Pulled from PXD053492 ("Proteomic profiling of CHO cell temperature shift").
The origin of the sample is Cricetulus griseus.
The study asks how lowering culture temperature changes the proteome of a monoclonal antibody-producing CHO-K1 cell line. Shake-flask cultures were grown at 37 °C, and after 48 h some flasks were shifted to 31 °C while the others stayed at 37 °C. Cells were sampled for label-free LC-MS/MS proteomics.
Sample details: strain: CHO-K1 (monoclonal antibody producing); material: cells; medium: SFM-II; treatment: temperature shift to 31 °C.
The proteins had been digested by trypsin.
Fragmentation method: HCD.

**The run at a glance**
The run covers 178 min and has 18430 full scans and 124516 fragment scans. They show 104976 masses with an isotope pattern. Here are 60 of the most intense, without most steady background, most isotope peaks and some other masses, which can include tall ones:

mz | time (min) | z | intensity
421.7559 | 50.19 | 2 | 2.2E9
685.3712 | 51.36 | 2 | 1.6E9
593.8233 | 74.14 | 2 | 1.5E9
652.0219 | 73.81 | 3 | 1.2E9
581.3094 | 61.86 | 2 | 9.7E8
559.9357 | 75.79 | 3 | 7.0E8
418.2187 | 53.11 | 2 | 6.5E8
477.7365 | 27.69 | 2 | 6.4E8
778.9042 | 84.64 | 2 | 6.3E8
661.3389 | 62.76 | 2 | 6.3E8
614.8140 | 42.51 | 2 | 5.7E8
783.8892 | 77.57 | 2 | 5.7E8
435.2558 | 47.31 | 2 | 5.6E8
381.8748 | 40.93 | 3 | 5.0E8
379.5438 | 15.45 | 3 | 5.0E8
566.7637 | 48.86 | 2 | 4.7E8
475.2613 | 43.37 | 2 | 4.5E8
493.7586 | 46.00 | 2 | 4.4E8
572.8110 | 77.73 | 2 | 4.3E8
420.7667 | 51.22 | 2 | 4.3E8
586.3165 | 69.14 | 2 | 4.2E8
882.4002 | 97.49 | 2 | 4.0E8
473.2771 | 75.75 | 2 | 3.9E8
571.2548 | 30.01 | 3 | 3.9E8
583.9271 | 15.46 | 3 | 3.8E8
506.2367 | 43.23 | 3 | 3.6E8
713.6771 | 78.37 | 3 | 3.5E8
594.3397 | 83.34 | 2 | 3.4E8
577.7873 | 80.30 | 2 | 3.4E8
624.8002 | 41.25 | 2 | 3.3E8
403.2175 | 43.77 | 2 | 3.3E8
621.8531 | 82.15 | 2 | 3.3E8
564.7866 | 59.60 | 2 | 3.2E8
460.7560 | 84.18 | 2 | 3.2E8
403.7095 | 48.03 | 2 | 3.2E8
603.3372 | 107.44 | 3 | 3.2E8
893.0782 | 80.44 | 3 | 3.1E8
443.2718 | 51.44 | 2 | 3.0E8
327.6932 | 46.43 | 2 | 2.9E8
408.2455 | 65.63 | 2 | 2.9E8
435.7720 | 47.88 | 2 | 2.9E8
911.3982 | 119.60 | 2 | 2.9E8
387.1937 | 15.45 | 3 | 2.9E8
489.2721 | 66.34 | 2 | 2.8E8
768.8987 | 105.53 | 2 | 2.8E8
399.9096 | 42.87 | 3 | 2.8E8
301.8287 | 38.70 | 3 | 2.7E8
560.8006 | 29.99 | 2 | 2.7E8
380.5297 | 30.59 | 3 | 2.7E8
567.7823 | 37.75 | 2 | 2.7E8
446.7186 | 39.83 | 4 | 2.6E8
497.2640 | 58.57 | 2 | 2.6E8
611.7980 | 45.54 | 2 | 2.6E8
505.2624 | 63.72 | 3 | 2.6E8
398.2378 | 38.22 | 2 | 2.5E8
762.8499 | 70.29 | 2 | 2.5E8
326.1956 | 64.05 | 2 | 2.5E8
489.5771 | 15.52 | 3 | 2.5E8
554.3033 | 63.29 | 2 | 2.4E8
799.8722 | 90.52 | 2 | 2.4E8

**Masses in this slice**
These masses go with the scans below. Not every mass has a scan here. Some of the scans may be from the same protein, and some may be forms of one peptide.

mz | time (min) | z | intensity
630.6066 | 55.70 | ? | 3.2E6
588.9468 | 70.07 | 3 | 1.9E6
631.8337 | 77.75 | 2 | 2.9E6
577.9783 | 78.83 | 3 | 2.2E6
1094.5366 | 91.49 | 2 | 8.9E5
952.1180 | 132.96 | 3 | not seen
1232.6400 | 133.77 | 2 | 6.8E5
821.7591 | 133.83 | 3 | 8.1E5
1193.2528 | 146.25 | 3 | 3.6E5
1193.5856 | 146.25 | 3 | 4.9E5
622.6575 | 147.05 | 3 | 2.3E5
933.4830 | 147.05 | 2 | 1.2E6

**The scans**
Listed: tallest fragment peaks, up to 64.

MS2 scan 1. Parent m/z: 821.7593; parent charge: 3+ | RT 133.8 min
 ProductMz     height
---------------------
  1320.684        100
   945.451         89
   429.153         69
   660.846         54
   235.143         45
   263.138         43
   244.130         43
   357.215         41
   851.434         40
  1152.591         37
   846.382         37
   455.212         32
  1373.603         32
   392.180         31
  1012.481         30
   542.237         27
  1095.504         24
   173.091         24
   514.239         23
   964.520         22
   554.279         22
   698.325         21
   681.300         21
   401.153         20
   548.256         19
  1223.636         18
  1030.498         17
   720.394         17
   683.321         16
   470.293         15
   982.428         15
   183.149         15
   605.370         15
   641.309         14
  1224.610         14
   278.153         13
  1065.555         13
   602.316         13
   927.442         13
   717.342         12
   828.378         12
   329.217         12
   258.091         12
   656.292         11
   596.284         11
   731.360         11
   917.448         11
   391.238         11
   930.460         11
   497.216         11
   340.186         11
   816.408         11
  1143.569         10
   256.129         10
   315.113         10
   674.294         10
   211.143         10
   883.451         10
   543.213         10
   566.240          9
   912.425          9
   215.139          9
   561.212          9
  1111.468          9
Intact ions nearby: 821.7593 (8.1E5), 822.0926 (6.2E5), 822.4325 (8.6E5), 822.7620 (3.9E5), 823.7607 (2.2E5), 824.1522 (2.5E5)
Annotation: 278.15 is y(2), 391.24 is y(3), 605.37 is y(5), 720.39 is y(6), 851.43 is y(7), 964.52 is y(8), 1065.56 is y(9), 1152.59 is y(10), 1223.64 is y(11), 1320.68 is y(12), 660.85 is y(12)²⁺, 173.09 is b(2), 244.13 is b(3), 357.22 is b(4), 470.29 is b(5), 1030.50 is b(11), 1143.57 is b(12), 816.41 is y(15)-H2O²⁺, 883.45 is b(10)-H2O, 1012.48 is b(11)-H2O, 329.22 is a(4), 256.13 is int PAS, 340.19 is int EIP
Assignment: TAAIITADGSEIPASTLMDTLLMK (99%)
Protein: Calcium uniporter protein (A0A8C2M3L4)

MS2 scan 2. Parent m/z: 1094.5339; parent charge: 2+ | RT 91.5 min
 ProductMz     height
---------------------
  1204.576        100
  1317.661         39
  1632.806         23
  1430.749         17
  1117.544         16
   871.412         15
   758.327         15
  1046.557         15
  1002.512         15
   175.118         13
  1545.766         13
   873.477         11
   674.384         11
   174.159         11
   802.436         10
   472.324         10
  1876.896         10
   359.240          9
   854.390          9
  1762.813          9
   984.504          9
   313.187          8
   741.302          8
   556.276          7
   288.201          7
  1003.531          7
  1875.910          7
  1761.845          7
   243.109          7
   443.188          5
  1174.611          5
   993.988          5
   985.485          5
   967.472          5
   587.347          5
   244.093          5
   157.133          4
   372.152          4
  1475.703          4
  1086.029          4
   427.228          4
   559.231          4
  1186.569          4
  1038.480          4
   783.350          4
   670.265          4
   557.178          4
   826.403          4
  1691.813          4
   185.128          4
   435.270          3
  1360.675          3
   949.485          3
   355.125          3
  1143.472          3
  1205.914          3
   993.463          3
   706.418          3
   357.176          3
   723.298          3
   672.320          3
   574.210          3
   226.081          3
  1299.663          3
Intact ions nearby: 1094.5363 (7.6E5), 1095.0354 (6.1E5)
Annotation: 175.12 is y(1), 288.20 is y(2), 359.24 is y(3), 472.32 is y(4), 587.35 is y(5), 674.38 is y(6), 802.44 is y(7), 873.48 is y(8), 1002.51 is y(9), 1117.54 is y(10), 1204.58 is y(11), 1317.66 is y(12), 1430.75 is y(13), 1545.77 is y(14), 1632.81 is y(15), 1761.85 is y(16), 1875.91 is y(17), 185.13 is b(2), 313.19 is b(3), 427.23 is b(4), 556.28 is b(5), 758.33 is b(7), 871.41 is b(8), 984.50 is b(9), 1186.57 is b(11), 985.49 is y(9)-NH3, 1299.66 is y(12)-H2O, 993.46 is y(18)-H2O²⁺, 741.30 is b(7)-NH3, 854.39 is b(8)-NH3, 967.47 is b(9)-NH3, 157.13 is a(2), 1086.03 is p-NH3²⁺, 226.08 is int NE-H2O, 243.11 is int QN, 244.09 is int NE, 372.15 is int QNE, 443.19 is int AQNE
Assignment: IAQNESDLISDEAQSDLALR (99%)
Protein: Unconventional myosin-VI (Myo6, A0A8C2N4A8)

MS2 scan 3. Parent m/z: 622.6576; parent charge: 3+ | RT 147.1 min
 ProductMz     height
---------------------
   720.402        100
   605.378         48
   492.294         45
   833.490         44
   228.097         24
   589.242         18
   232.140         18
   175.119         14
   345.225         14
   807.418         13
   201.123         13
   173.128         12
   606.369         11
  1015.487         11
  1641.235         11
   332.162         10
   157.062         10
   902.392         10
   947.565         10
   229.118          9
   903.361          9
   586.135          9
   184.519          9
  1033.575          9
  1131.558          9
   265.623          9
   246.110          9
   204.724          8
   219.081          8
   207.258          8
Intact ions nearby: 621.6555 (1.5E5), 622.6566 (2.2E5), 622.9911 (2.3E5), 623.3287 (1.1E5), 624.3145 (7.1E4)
Annotation: 175.12 is y(1), 232.14 is y(2), 345.23 is y(3), 492.29 is y(4), 605.38 is y(5), 720.40 is y(6), 833.49 is y(7), 246.11 is b(3), 589.24 is b(6), 157.06 is b(2)-H2O, 228.10 is b(3)-H2O, 902.39 is b(9)-H2O, 173.13 is int SI-CO, 201.12 is int SI, 229.12 is int LD, 332.16 is int PFS
Assignment: SSALDDPFSILDLFLGR (99%)
Protein: HCLS1-associated protein X-1 (Hax1, A0A3L7IGC1)

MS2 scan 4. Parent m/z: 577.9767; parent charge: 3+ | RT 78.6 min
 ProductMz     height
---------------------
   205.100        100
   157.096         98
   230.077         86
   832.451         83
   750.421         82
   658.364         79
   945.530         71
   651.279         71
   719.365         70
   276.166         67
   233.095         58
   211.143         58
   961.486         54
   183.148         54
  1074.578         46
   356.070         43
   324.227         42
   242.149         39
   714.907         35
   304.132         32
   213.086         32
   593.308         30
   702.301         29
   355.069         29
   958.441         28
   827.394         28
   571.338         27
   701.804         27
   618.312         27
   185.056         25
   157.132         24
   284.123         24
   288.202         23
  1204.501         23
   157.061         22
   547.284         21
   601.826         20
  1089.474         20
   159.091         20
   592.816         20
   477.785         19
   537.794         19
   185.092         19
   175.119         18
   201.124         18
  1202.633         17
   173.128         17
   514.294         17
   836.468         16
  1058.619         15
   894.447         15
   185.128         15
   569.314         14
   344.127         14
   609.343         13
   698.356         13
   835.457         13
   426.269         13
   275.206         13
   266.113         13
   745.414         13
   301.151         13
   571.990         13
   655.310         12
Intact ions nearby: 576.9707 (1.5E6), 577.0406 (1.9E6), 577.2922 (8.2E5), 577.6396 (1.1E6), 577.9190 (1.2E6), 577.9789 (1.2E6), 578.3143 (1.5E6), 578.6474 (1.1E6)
Annotation: 175.12 is y(1), 288.20 is y(2), 745.41 is y(6), 832.45 is y(7), 961.49 is y(8), 1074.58 is y(9), 537.79 is y(9)²⁺, 1202.63 is y(10), 601.83 is y(10)²⁺, 714.91 is y(12)²⁺, 750.42 is y(13)²⁺, 233.10 is b(2), 304.13 is b(3), 658.36 is b(6), 592.82 is y(10)-H2O²⁺, 593.31 is y(10)-NH3²⁺, 205.10 is a(2), 426.27 is int AILQ
Assignment: TMAILQIESEKAELR (99%)
Protein: NADH dehydrogenase [ubiquinone] 1 beta subcomplex subunit 5, mitochondrial (Ndufb5, G3I1D5)

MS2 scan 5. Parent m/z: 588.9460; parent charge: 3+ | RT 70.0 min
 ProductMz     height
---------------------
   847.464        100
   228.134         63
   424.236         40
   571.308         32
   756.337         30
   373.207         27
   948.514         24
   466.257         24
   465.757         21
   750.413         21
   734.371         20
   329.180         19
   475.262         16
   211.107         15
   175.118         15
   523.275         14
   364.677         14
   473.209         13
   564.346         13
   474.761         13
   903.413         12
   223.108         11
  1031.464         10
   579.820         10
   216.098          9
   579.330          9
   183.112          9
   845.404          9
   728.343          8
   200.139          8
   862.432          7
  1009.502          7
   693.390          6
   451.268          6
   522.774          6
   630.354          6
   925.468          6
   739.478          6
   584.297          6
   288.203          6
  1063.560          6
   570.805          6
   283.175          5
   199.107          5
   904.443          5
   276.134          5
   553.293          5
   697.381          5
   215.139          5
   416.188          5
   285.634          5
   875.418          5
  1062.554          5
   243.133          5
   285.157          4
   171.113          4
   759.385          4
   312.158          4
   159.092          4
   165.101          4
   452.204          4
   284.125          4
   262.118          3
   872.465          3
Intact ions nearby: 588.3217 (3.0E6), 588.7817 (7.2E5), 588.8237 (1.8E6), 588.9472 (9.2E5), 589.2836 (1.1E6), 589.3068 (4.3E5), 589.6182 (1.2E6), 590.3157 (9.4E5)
Annotation: 373.21 is y(3), 571.31 is y(5), 734.37 is y(6), 862.43 is y(7), 1009.50 is y(8), 416.19 is b(4), 473.21 is b(5), 285.63 is b(6)²⁺, 756.34 is b(7), 903.41 is b(8), 452.20 is b(8)²⁺, 1031.46 is b(9), 553.29 is y(5)-H2O, 845.40 is y(7)-NH3, 728.34 is a(7), 875.42 is a(8), 159.09 is Imm-W
Assignment: SRGDGPWFQYPTPEK (99%)
Protein: NADH dehydrogenase [ubiquinone] 1 beta subcomplex subunit 5, mitochondrial (Ndufb5, G3I1D5)
Another precursor seems to contribute: LNTPGELYIR, 2+, precursor 588.32. Ions: 175.12 is y(1), 228.13 is b(2), 288.20 is y(2), 329.18 is b(3), 451.27 is y(3), 564.35 is y(4), 693.39 is y(5), 750.41 is y(6), 847.46 is y(7), 948.51 is y(8), 1062.55 is y(9)

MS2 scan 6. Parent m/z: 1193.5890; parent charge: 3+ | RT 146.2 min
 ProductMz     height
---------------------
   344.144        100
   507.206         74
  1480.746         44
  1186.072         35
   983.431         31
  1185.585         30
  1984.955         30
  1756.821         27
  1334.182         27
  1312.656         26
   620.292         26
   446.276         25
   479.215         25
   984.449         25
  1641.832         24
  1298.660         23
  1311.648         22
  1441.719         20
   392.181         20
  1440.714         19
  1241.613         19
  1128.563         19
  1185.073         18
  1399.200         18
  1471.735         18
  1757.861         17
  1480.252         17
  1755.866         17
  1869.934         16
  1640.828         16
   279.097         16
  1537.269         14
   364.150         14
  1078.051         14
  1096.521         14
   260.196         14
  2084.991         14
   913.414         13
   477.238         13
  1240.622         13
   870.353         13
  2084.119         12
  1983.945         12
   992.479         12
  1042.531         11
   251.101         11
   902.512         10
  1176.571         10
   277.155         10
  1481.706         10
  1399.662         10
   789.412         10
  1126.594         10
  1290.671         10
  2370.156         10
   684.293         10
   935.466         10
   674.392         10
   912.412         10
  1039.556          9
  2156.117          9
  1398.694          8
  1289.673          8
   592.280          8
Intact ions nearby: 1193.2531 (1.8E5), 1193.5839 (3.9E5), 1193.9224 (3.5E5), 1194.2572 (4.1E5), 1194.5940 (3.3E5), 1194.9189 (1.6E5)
Annotation: 260.20 is y(2), 446.28 is y(3), 674.39 is y(5), 789.41 is y(6), 902.51 is y(7), 1039.56 is y(8), 1126.59 is y(9), 1241.61 is y(10), 1312.66 is y(11), 1441.72 is y(12), 1641.83 is y(14), 1756.82 is y(15), 1869.93 is y(16), 935.47 is y(16)²⁺, 1984.96 is y(17), 1042.53 is y(18)²⁺, 1078.05 is y(19)²⁺, 1128.56 is y(20)²⁺, 2370.16 is y(21), 1185.59 is y(21)²⁺, 1298.66 is y(23)²⁺, 1334.18 is y(24)²⁺, 1398.69 is y(25)²⁺, 1480.25 is y(26)²⁺, 344.14 is b(3), 507.21 is b(4), 620.29 is b(5), 912.41 is b(7), 983.43 is b(8), 1096.52 is b(9), 984.45 is y(17)-NH3²⁺, 1176.57 is y(21)-H2O²⁺, 1289.67 is y(23)-H2O²⁺, 1471.74 is y(26)-NH3²⁺, 479.22 is a(4), 251.10 is int DY-CO, 277.16 is int YI, 279.10 is int DY, 364.15 is int YEA, 392.18 is int IDY, 477.24 is int IYEA, 1399.20 is y(25)²⁺ iso1, 1480.75 is y(26)²⁺ iso1
Assignment: DIDYIYEALLNTAVDIDSLEAN(+0.98)SHLDEVWIK (95%)
Protein: Translation initiation factor IF-2, mitochondrial (Mtif2, A0A061IMM1)

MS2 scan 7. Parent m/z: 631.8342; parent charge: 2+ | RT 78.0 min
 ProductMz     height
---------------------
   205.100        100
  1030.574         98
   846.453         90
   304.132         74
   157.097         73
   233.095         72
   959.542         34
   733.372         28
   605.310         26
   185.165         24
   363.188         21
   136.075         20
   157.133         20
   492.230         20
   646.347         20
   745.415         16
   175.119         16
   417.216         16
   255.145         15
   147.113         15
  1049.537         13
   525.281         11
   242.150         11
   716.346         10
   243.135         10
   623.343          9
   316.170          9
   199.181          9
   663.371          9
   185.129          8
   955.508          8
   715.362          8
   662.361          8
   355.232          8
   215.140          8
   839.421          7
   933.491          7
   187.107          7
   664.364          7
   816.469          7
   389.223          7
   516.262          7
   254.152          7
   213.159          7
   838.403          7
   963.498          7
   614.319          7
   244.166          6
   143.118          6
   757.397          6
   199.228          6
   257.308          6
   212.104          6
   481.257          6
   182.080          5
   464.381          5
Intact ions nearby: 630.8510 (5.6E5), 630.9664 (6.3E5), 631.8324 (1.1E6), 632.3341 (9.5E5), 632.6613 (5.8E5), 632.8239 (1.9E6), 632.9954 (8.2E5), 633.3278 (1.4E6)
Against scan 4, this peptide measures about 469.25 Da lighter. Recurring here: scan 4's b(2) and b(3). Moved by the same mass: that scan's y(7) to 363.19 (y(3) here), y(8) to 492.23 (y(4) here), y(9) to 605.31 (y(5) here), y(10) to 733.37 (y(6) here).
Annotation: 147.11 is y(1), 363.19 is y(3), 492.23 is y(4), 605.31 is y(5), 733.37 is y(6), 846.45 is y(7), 959.54 is y(8), 1030.57 is y(9), 233.10 is b(2), 304.13 is b(3), 417.22 is b(4), 715.36 is y(6)-H2O, 716.35 is y(6)-NH3, 205.10 is a(2), 389.22 is a(4), 157.13 is int AI-CO, 185.13 is int AI, 215.14 is int IE-CO, 242.15 is int LQ, 243.14 is int IE, 316.17 is int MAI, 355.23 is int ILQ
Assignment: TMAILQIESEK (99%)
Protein: NADH dehydrogenase [ubiquinone] 1 beta subcomplex subunit 5, mitochondrial (Ndufb5, G3I1D5)

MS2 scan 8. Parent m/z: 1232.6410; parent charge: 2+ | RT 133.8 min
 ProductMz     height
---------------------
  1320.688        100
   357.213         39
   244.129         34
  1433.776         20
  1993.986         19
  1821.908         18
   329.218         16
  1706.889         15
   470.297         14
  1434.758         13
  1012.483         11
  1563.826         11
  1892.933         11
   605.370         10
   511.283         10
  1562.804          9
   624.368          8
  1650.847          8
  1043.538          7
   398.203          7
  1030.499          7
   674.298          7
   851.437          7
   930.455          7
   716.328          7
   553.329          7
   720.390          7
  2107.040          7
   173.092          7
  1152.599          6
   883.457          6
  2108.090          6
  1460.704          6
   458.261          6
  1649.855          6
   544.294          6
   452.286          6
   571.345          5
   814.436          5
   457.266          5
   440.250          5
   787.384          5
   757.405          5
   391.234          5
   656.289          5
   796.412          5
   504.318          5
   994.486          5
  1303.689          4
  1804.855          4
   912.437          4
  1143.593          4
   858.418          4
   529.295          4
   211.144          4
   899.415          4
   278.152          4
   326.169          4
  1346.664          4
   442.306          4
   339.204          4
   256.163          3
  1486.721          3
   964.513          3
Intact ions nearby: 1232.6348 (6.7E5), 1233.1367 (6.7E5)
Annotation: 278.15 is y(2), 391.23 is y(3), 504.32 is y(4), 605.37 is y(5), 720.39 is y(6), 851.44 is y(7), 964.51 is y(8), 1152.60 is y(10), 1320.69 is y(12), 1433.78 is y(13), 1562.80 is y(14), 1649.86 is y(15), 1706.89 is y(16), 1821.91 is y(17), 1892.93 is y(18), 1993.99 is y(19), 2107.04 is y(20), 173.09 is b(2), 244.13 is b(3), 357.21 is b(4), 470.30 is b(5), 571.35 is b(6), 757.41 is b(8), 814.44 is b(9), 1030.50 is b(11), 1143.59 is b(12), 1303.69 is y(12)-NH3, 1804.86 is y(17)-NH3, 339.20 is b(4)-H2O, 452.29 is b(5)-H2O, 553.33 is b(6)-H2O, 624.37 is b(7)-H2O, 796.41 is b(9)-H2O, 883.46 is b(10)-H2O, 1012.48 is b(11)-H2O, 329.22 is a(4), 211.14 is int IP, 256.16 is int AAI, 1650.85 is y(15) iso1
Assignment: TAAIITADGSEIPASTLMDTLLMK selected as M+1 (99%)
Protein: Calcium uniporter protein (A0A8C2M3L4)

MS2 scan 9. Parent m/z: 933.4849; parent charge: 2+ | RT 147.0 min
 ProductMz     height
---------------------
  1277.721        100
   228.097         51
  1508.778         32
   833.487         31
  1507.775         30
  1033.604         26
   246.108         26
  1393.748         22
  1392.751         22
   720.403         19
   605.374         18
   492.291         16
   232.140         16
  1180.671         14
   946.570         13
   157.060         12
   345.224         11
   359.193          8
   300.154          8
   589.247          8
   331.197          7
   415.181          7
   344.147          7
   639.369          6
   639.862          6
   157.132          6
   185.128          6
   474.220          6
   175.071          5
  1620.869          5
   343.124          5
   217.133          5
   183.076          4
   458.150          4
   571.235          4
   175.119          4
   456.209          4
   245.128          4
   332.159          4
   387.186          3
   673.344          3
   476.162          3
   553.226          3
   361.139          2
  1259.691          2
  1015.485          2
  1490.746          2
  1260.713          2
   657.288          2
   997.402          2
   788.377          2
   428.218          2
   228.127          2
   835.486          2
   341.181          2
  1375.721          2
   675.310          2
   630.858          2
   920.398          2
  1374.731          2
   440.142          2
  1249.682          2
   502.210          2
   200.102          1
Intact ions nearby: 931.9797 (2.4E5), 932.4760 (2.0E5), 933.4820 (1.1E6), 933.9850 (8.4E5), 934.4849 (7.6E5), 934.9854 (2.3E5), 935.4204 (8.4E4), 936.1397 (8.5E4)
The same neutral mass as scan 3, in a different charge state and at about the same time. Shared peaks include that scan's b(6), y(1), y(2), y(3), y(4), y(5), y(6) and y(7).
Annotation: 175.12 is y(1), 232.14 is y(2), 345.22 is y(3), 492.29 is y(4), 605.37 is y(5), 720.40 is y(6), 833.49 is y(7), 946.57 is y(8), 1033.60 is y(9), 1180.67 is y(10), 1277.72 is y(11), 639.37 is y(11)²⁺, 1392.75 is y(12), 1507.78 is y(13), 1620.87 is y(14), 175.07 is b(2), 246.11 is b(3), 359.19 is b(4), 474.22 is b(5), 589.25 is b(6), 920.40 is b(9), 630.86 is y(11)-NH3²⁺, 1374.73 is y(12)-H2O, 1375.72 is y(12)-NH3, 1490.75 is y(13)-NH3, 157.06 is b(2)-H2O, 228.10 is b(3)-H2O, 341.18 is b(4)-H2O, 456.21 is b(5)-H2O, 571.24 is b(6)-H2O, 331.20 is a(4), 157.13 is int AL-CO, 185.13 is int AL, 217.13 is int PF-CO, 245.13 is int PF, 300.15 is int ALD, 332.16 is int PFS, 344.15 is int LDD, 387.19 is int SALD, 415.18 is int ALDD, 1393.75 is y(12) iso1, 1508.78 is y(13) iso1
Assignment: SSALDDPFSILDLFLGR (99%)
Protein: HCLS1-associated protein X-1 (Hax1, A0A3L7IGC1)

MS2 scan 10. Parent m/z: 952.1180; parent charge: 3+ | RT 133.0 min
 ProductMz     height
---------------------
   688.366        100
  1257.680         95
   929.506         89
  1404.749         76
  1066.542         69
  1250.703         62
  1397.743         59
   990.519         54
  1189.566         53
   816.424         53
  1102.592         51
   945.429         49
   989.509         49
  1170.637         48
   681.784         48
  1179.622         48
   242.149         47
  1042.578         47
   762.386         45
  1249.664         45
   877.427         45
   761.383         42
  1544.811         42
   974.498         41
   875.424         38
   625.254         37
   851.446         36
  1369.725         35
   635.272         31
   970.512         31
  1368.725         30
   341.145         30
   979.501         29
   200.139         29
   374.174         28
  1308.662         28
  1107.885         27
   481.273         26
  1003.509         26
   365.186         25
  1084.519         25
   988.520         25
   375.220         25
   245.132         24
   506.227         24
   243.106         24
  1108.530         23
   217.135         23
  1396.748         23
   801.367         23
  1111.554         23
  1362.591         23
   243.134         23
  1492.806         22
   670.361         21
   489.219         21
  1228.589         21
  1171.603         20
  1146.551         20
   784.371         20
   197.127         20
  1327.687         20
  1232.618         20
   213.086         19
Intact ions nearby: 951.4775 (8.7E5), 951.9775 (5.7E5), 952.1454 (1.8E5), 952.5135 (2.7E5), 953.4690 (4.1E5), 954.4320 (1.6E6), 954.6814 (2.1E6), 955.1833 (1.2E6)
Annotation: 375.22 is y(3), 851.45 is y(7), 979.50 is y(8), 1066.54 is y(9), 1179.62 is y(10), 1308.66 is y(11), 1492.81 is y(13), 245.13 is b(2), 374.17 is b(3), 217.14 is a(2)
Assignment: MLETC(+57.02)GDAENQLALELSQYEALVEK (90%)
Protein: Rho GTPase-activating protein 17 (Arhgap17, A0A9J7JL81)
Another precursor seems to contribute: GTLGGLFSQILQGEDIVR, 2+, precursor 952.02. Ions: 688.37 is y(6), 816.42 is y(7), 929.51 is y(8), 1257.68 is y(11), 1404.75 is y(12)

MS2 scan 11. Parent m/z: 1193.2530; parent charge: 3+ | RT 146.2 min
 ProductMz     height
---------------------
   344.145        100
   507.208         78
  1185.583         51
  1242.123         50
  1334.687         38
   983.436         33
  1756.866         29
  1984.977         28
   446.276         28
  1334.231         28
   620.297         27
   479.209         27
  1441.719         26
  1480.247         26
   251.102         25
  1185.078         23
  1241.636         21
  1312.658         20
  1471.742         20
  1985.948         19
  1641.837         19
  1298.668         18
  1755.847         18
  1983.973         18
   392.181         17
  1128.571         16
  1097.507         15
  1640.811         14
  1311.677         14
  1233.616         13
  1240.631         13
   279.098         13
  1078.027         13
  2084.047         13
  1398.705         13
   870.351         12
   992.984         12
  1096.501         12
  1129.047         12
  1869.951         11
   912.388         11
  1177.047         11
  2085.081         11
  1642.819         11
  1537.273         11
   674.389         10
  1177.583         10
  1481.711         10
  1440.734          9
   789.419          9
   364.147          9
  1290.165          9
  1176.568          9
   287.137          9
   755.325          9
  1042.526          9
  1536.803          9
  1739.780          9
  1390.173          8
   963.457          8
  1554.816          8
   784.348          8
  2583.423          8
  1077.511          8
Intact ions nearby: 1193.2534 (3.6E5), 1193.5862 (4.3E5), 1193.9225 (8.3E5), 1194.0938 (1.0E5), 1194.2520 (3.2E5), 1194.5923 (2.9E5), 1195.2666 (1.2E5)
Against scan 6, the neutral mass is about 1.01 Da lighter. Shared peaks include scan 6's b(3), b(4), b(5), b(8), b(9), y(3), y(5) and y(6). Shifted by that mass: that scan's y(10) to 1240.63, y(11) to 1311.68, y(12) to 1440.73, y(14) to 1640.81, y(15) to 1755.85.
Annotation: 446.28 is y(3), 674.39 is y(5), 789.42 is y(6), 1240.63 is y(10), 1311.68 is y(11), 1440.73 is y(12), 1640.81 is y(14), 1755.85 is y(15), 1983.97 is y(17), 1185.08 is y(21)²⁺, 1241.64 is y(22)²⁺, 344.15 is b(3), 507.21 is b(4), 620.30 is b(5), 912.39 is b(7), 983.44 is b(8), 1096.50 is b(9), 1176.57 is y(21)-NH3²⁺, 287.14 is int NTA, 364.15 is int YEA, 392.18 is int IDY, 1097.51 is b(9) iso1, 1185.58 is y(21)²⁺ iso1, 1984.98 is y(17) iso1
Assignment: DIDYIYEALLNTAVDIDSLEANSHLDEVWIK (99%)
Protein: Translation initiation factor IF-2, mitochondrial (Mtif2, A0A061IMM1)

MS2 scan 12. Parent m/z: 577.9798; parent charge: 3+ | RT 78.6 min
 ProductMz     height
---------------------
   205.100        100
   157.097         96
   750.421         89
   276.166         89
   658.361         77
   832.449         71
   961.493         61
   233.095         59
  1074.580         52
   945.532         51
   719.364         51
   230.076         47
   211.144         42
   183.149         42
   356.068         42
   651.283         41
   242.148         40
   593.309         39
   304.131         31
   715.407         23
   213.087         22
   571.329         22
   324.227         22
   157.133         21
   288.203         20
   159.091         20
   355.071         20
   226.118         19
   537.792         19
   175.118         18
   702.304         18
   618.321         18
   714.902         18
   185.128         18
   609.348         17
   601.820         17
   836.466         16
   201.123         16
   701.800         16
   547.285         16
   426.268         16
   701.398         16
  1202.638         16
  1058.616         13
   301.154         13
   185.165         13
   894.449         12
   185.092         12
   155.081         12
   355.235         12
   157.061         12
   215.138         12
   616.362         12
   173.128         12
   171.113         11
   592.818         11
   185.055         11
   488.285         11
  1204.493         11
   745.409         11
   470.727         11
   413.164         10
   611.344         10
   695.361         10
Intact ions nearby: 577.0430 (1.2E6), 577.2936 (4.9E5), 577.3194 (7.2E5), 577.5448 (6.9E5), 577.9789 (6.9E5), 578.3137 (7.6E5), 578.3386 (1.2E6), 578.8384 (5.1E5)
Same precursor as scan 4 and at about the same time. The peaks in common include that scan's y(7), y(8), y(9), y(9)²⁺, y(10), y(10)²⁺, y(12)²⁺ and y(13)²⁺.
Annotation: 175.12 is y(1), 288.20 is y(2), 488.29 is y(4), 745.41 is y(6), 832.45 is y(7), 961.49 is y(8), 1074.58 is y(9), 537.79 is y(9)²⁺, 1202.64 is y(10), 601.82 is y(10)²⁺, 714.90 is y(12)²⁺, 750.42 is y(13)²⁺, 233.10 is b(2), 304.13 is b(3), 658.36 is b(6), 592.82 is y(10)-H2O²⁺, 593.31 is y(10)-NH3²⁺, 205.10 is a(2), 355.24 is int ILQ, 426.27 is int AILQ, 715.41 is y(12)²⁺ iso1
Assignment: TMAILQIESEKAELR (99%)
Protein: NADH dehydrogenase [ubiquinone] 1 beta subcomplex subunit 5, mitochondrial (Ndufb5, G3I1D5)

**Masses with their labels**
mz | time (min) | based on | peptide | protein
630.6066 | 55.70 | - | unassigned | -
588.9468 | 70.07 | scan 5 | SRGDGPWFQYPTPEK | Ndufb5
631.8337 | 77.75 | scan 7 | TMAILQIESEK | Ndufb5
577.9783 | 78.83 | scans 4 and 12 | TMAILQIESEKAELR | Ndufb5
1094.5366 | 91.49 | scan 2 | IAQNESDLISDEAQSDLALR | Myo6
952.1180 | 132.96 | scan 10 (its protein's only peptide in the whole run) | MLETC(+57.02)GDAENQLALELSQYEALVEK | Arhgap17 (rests on one peptide)
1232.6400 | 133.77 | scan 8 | TAAIITADGSEIPASTLMDTLLMK selected as M+1 | Calcium uniporter protein (A0A8C2M3L4)
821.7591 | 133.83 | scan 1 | TAAIITADGSEIPASTLMDTLLMK | Calcium uniporter protein (A0A8C2M3L4)
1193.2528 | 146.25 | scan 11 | DIDYIYEALLNTAVDIDSLEANSHLDEVWIK | Mtif2
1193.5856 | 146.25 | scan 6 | DIDYIYEALLNTAVDIDSLEAN(+0.98)SHLDEVWIK | Mtif2
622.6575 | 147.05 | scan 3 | SSALDDPFSILDLFLGR | Hax1
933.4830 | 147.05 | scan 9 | SSALDDPFSILDLFLGR | Hax1

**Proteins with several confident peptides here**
- Scans 4, 5, 7 and 12: 3 peptides of NADH dehydrogenase [ubiquinone] 1 beta subcomplex subunit 5, mitochondrial (Ndufb5, G3I1D5). These scans cover residues 136-150 and 162-176 of its 189 residues.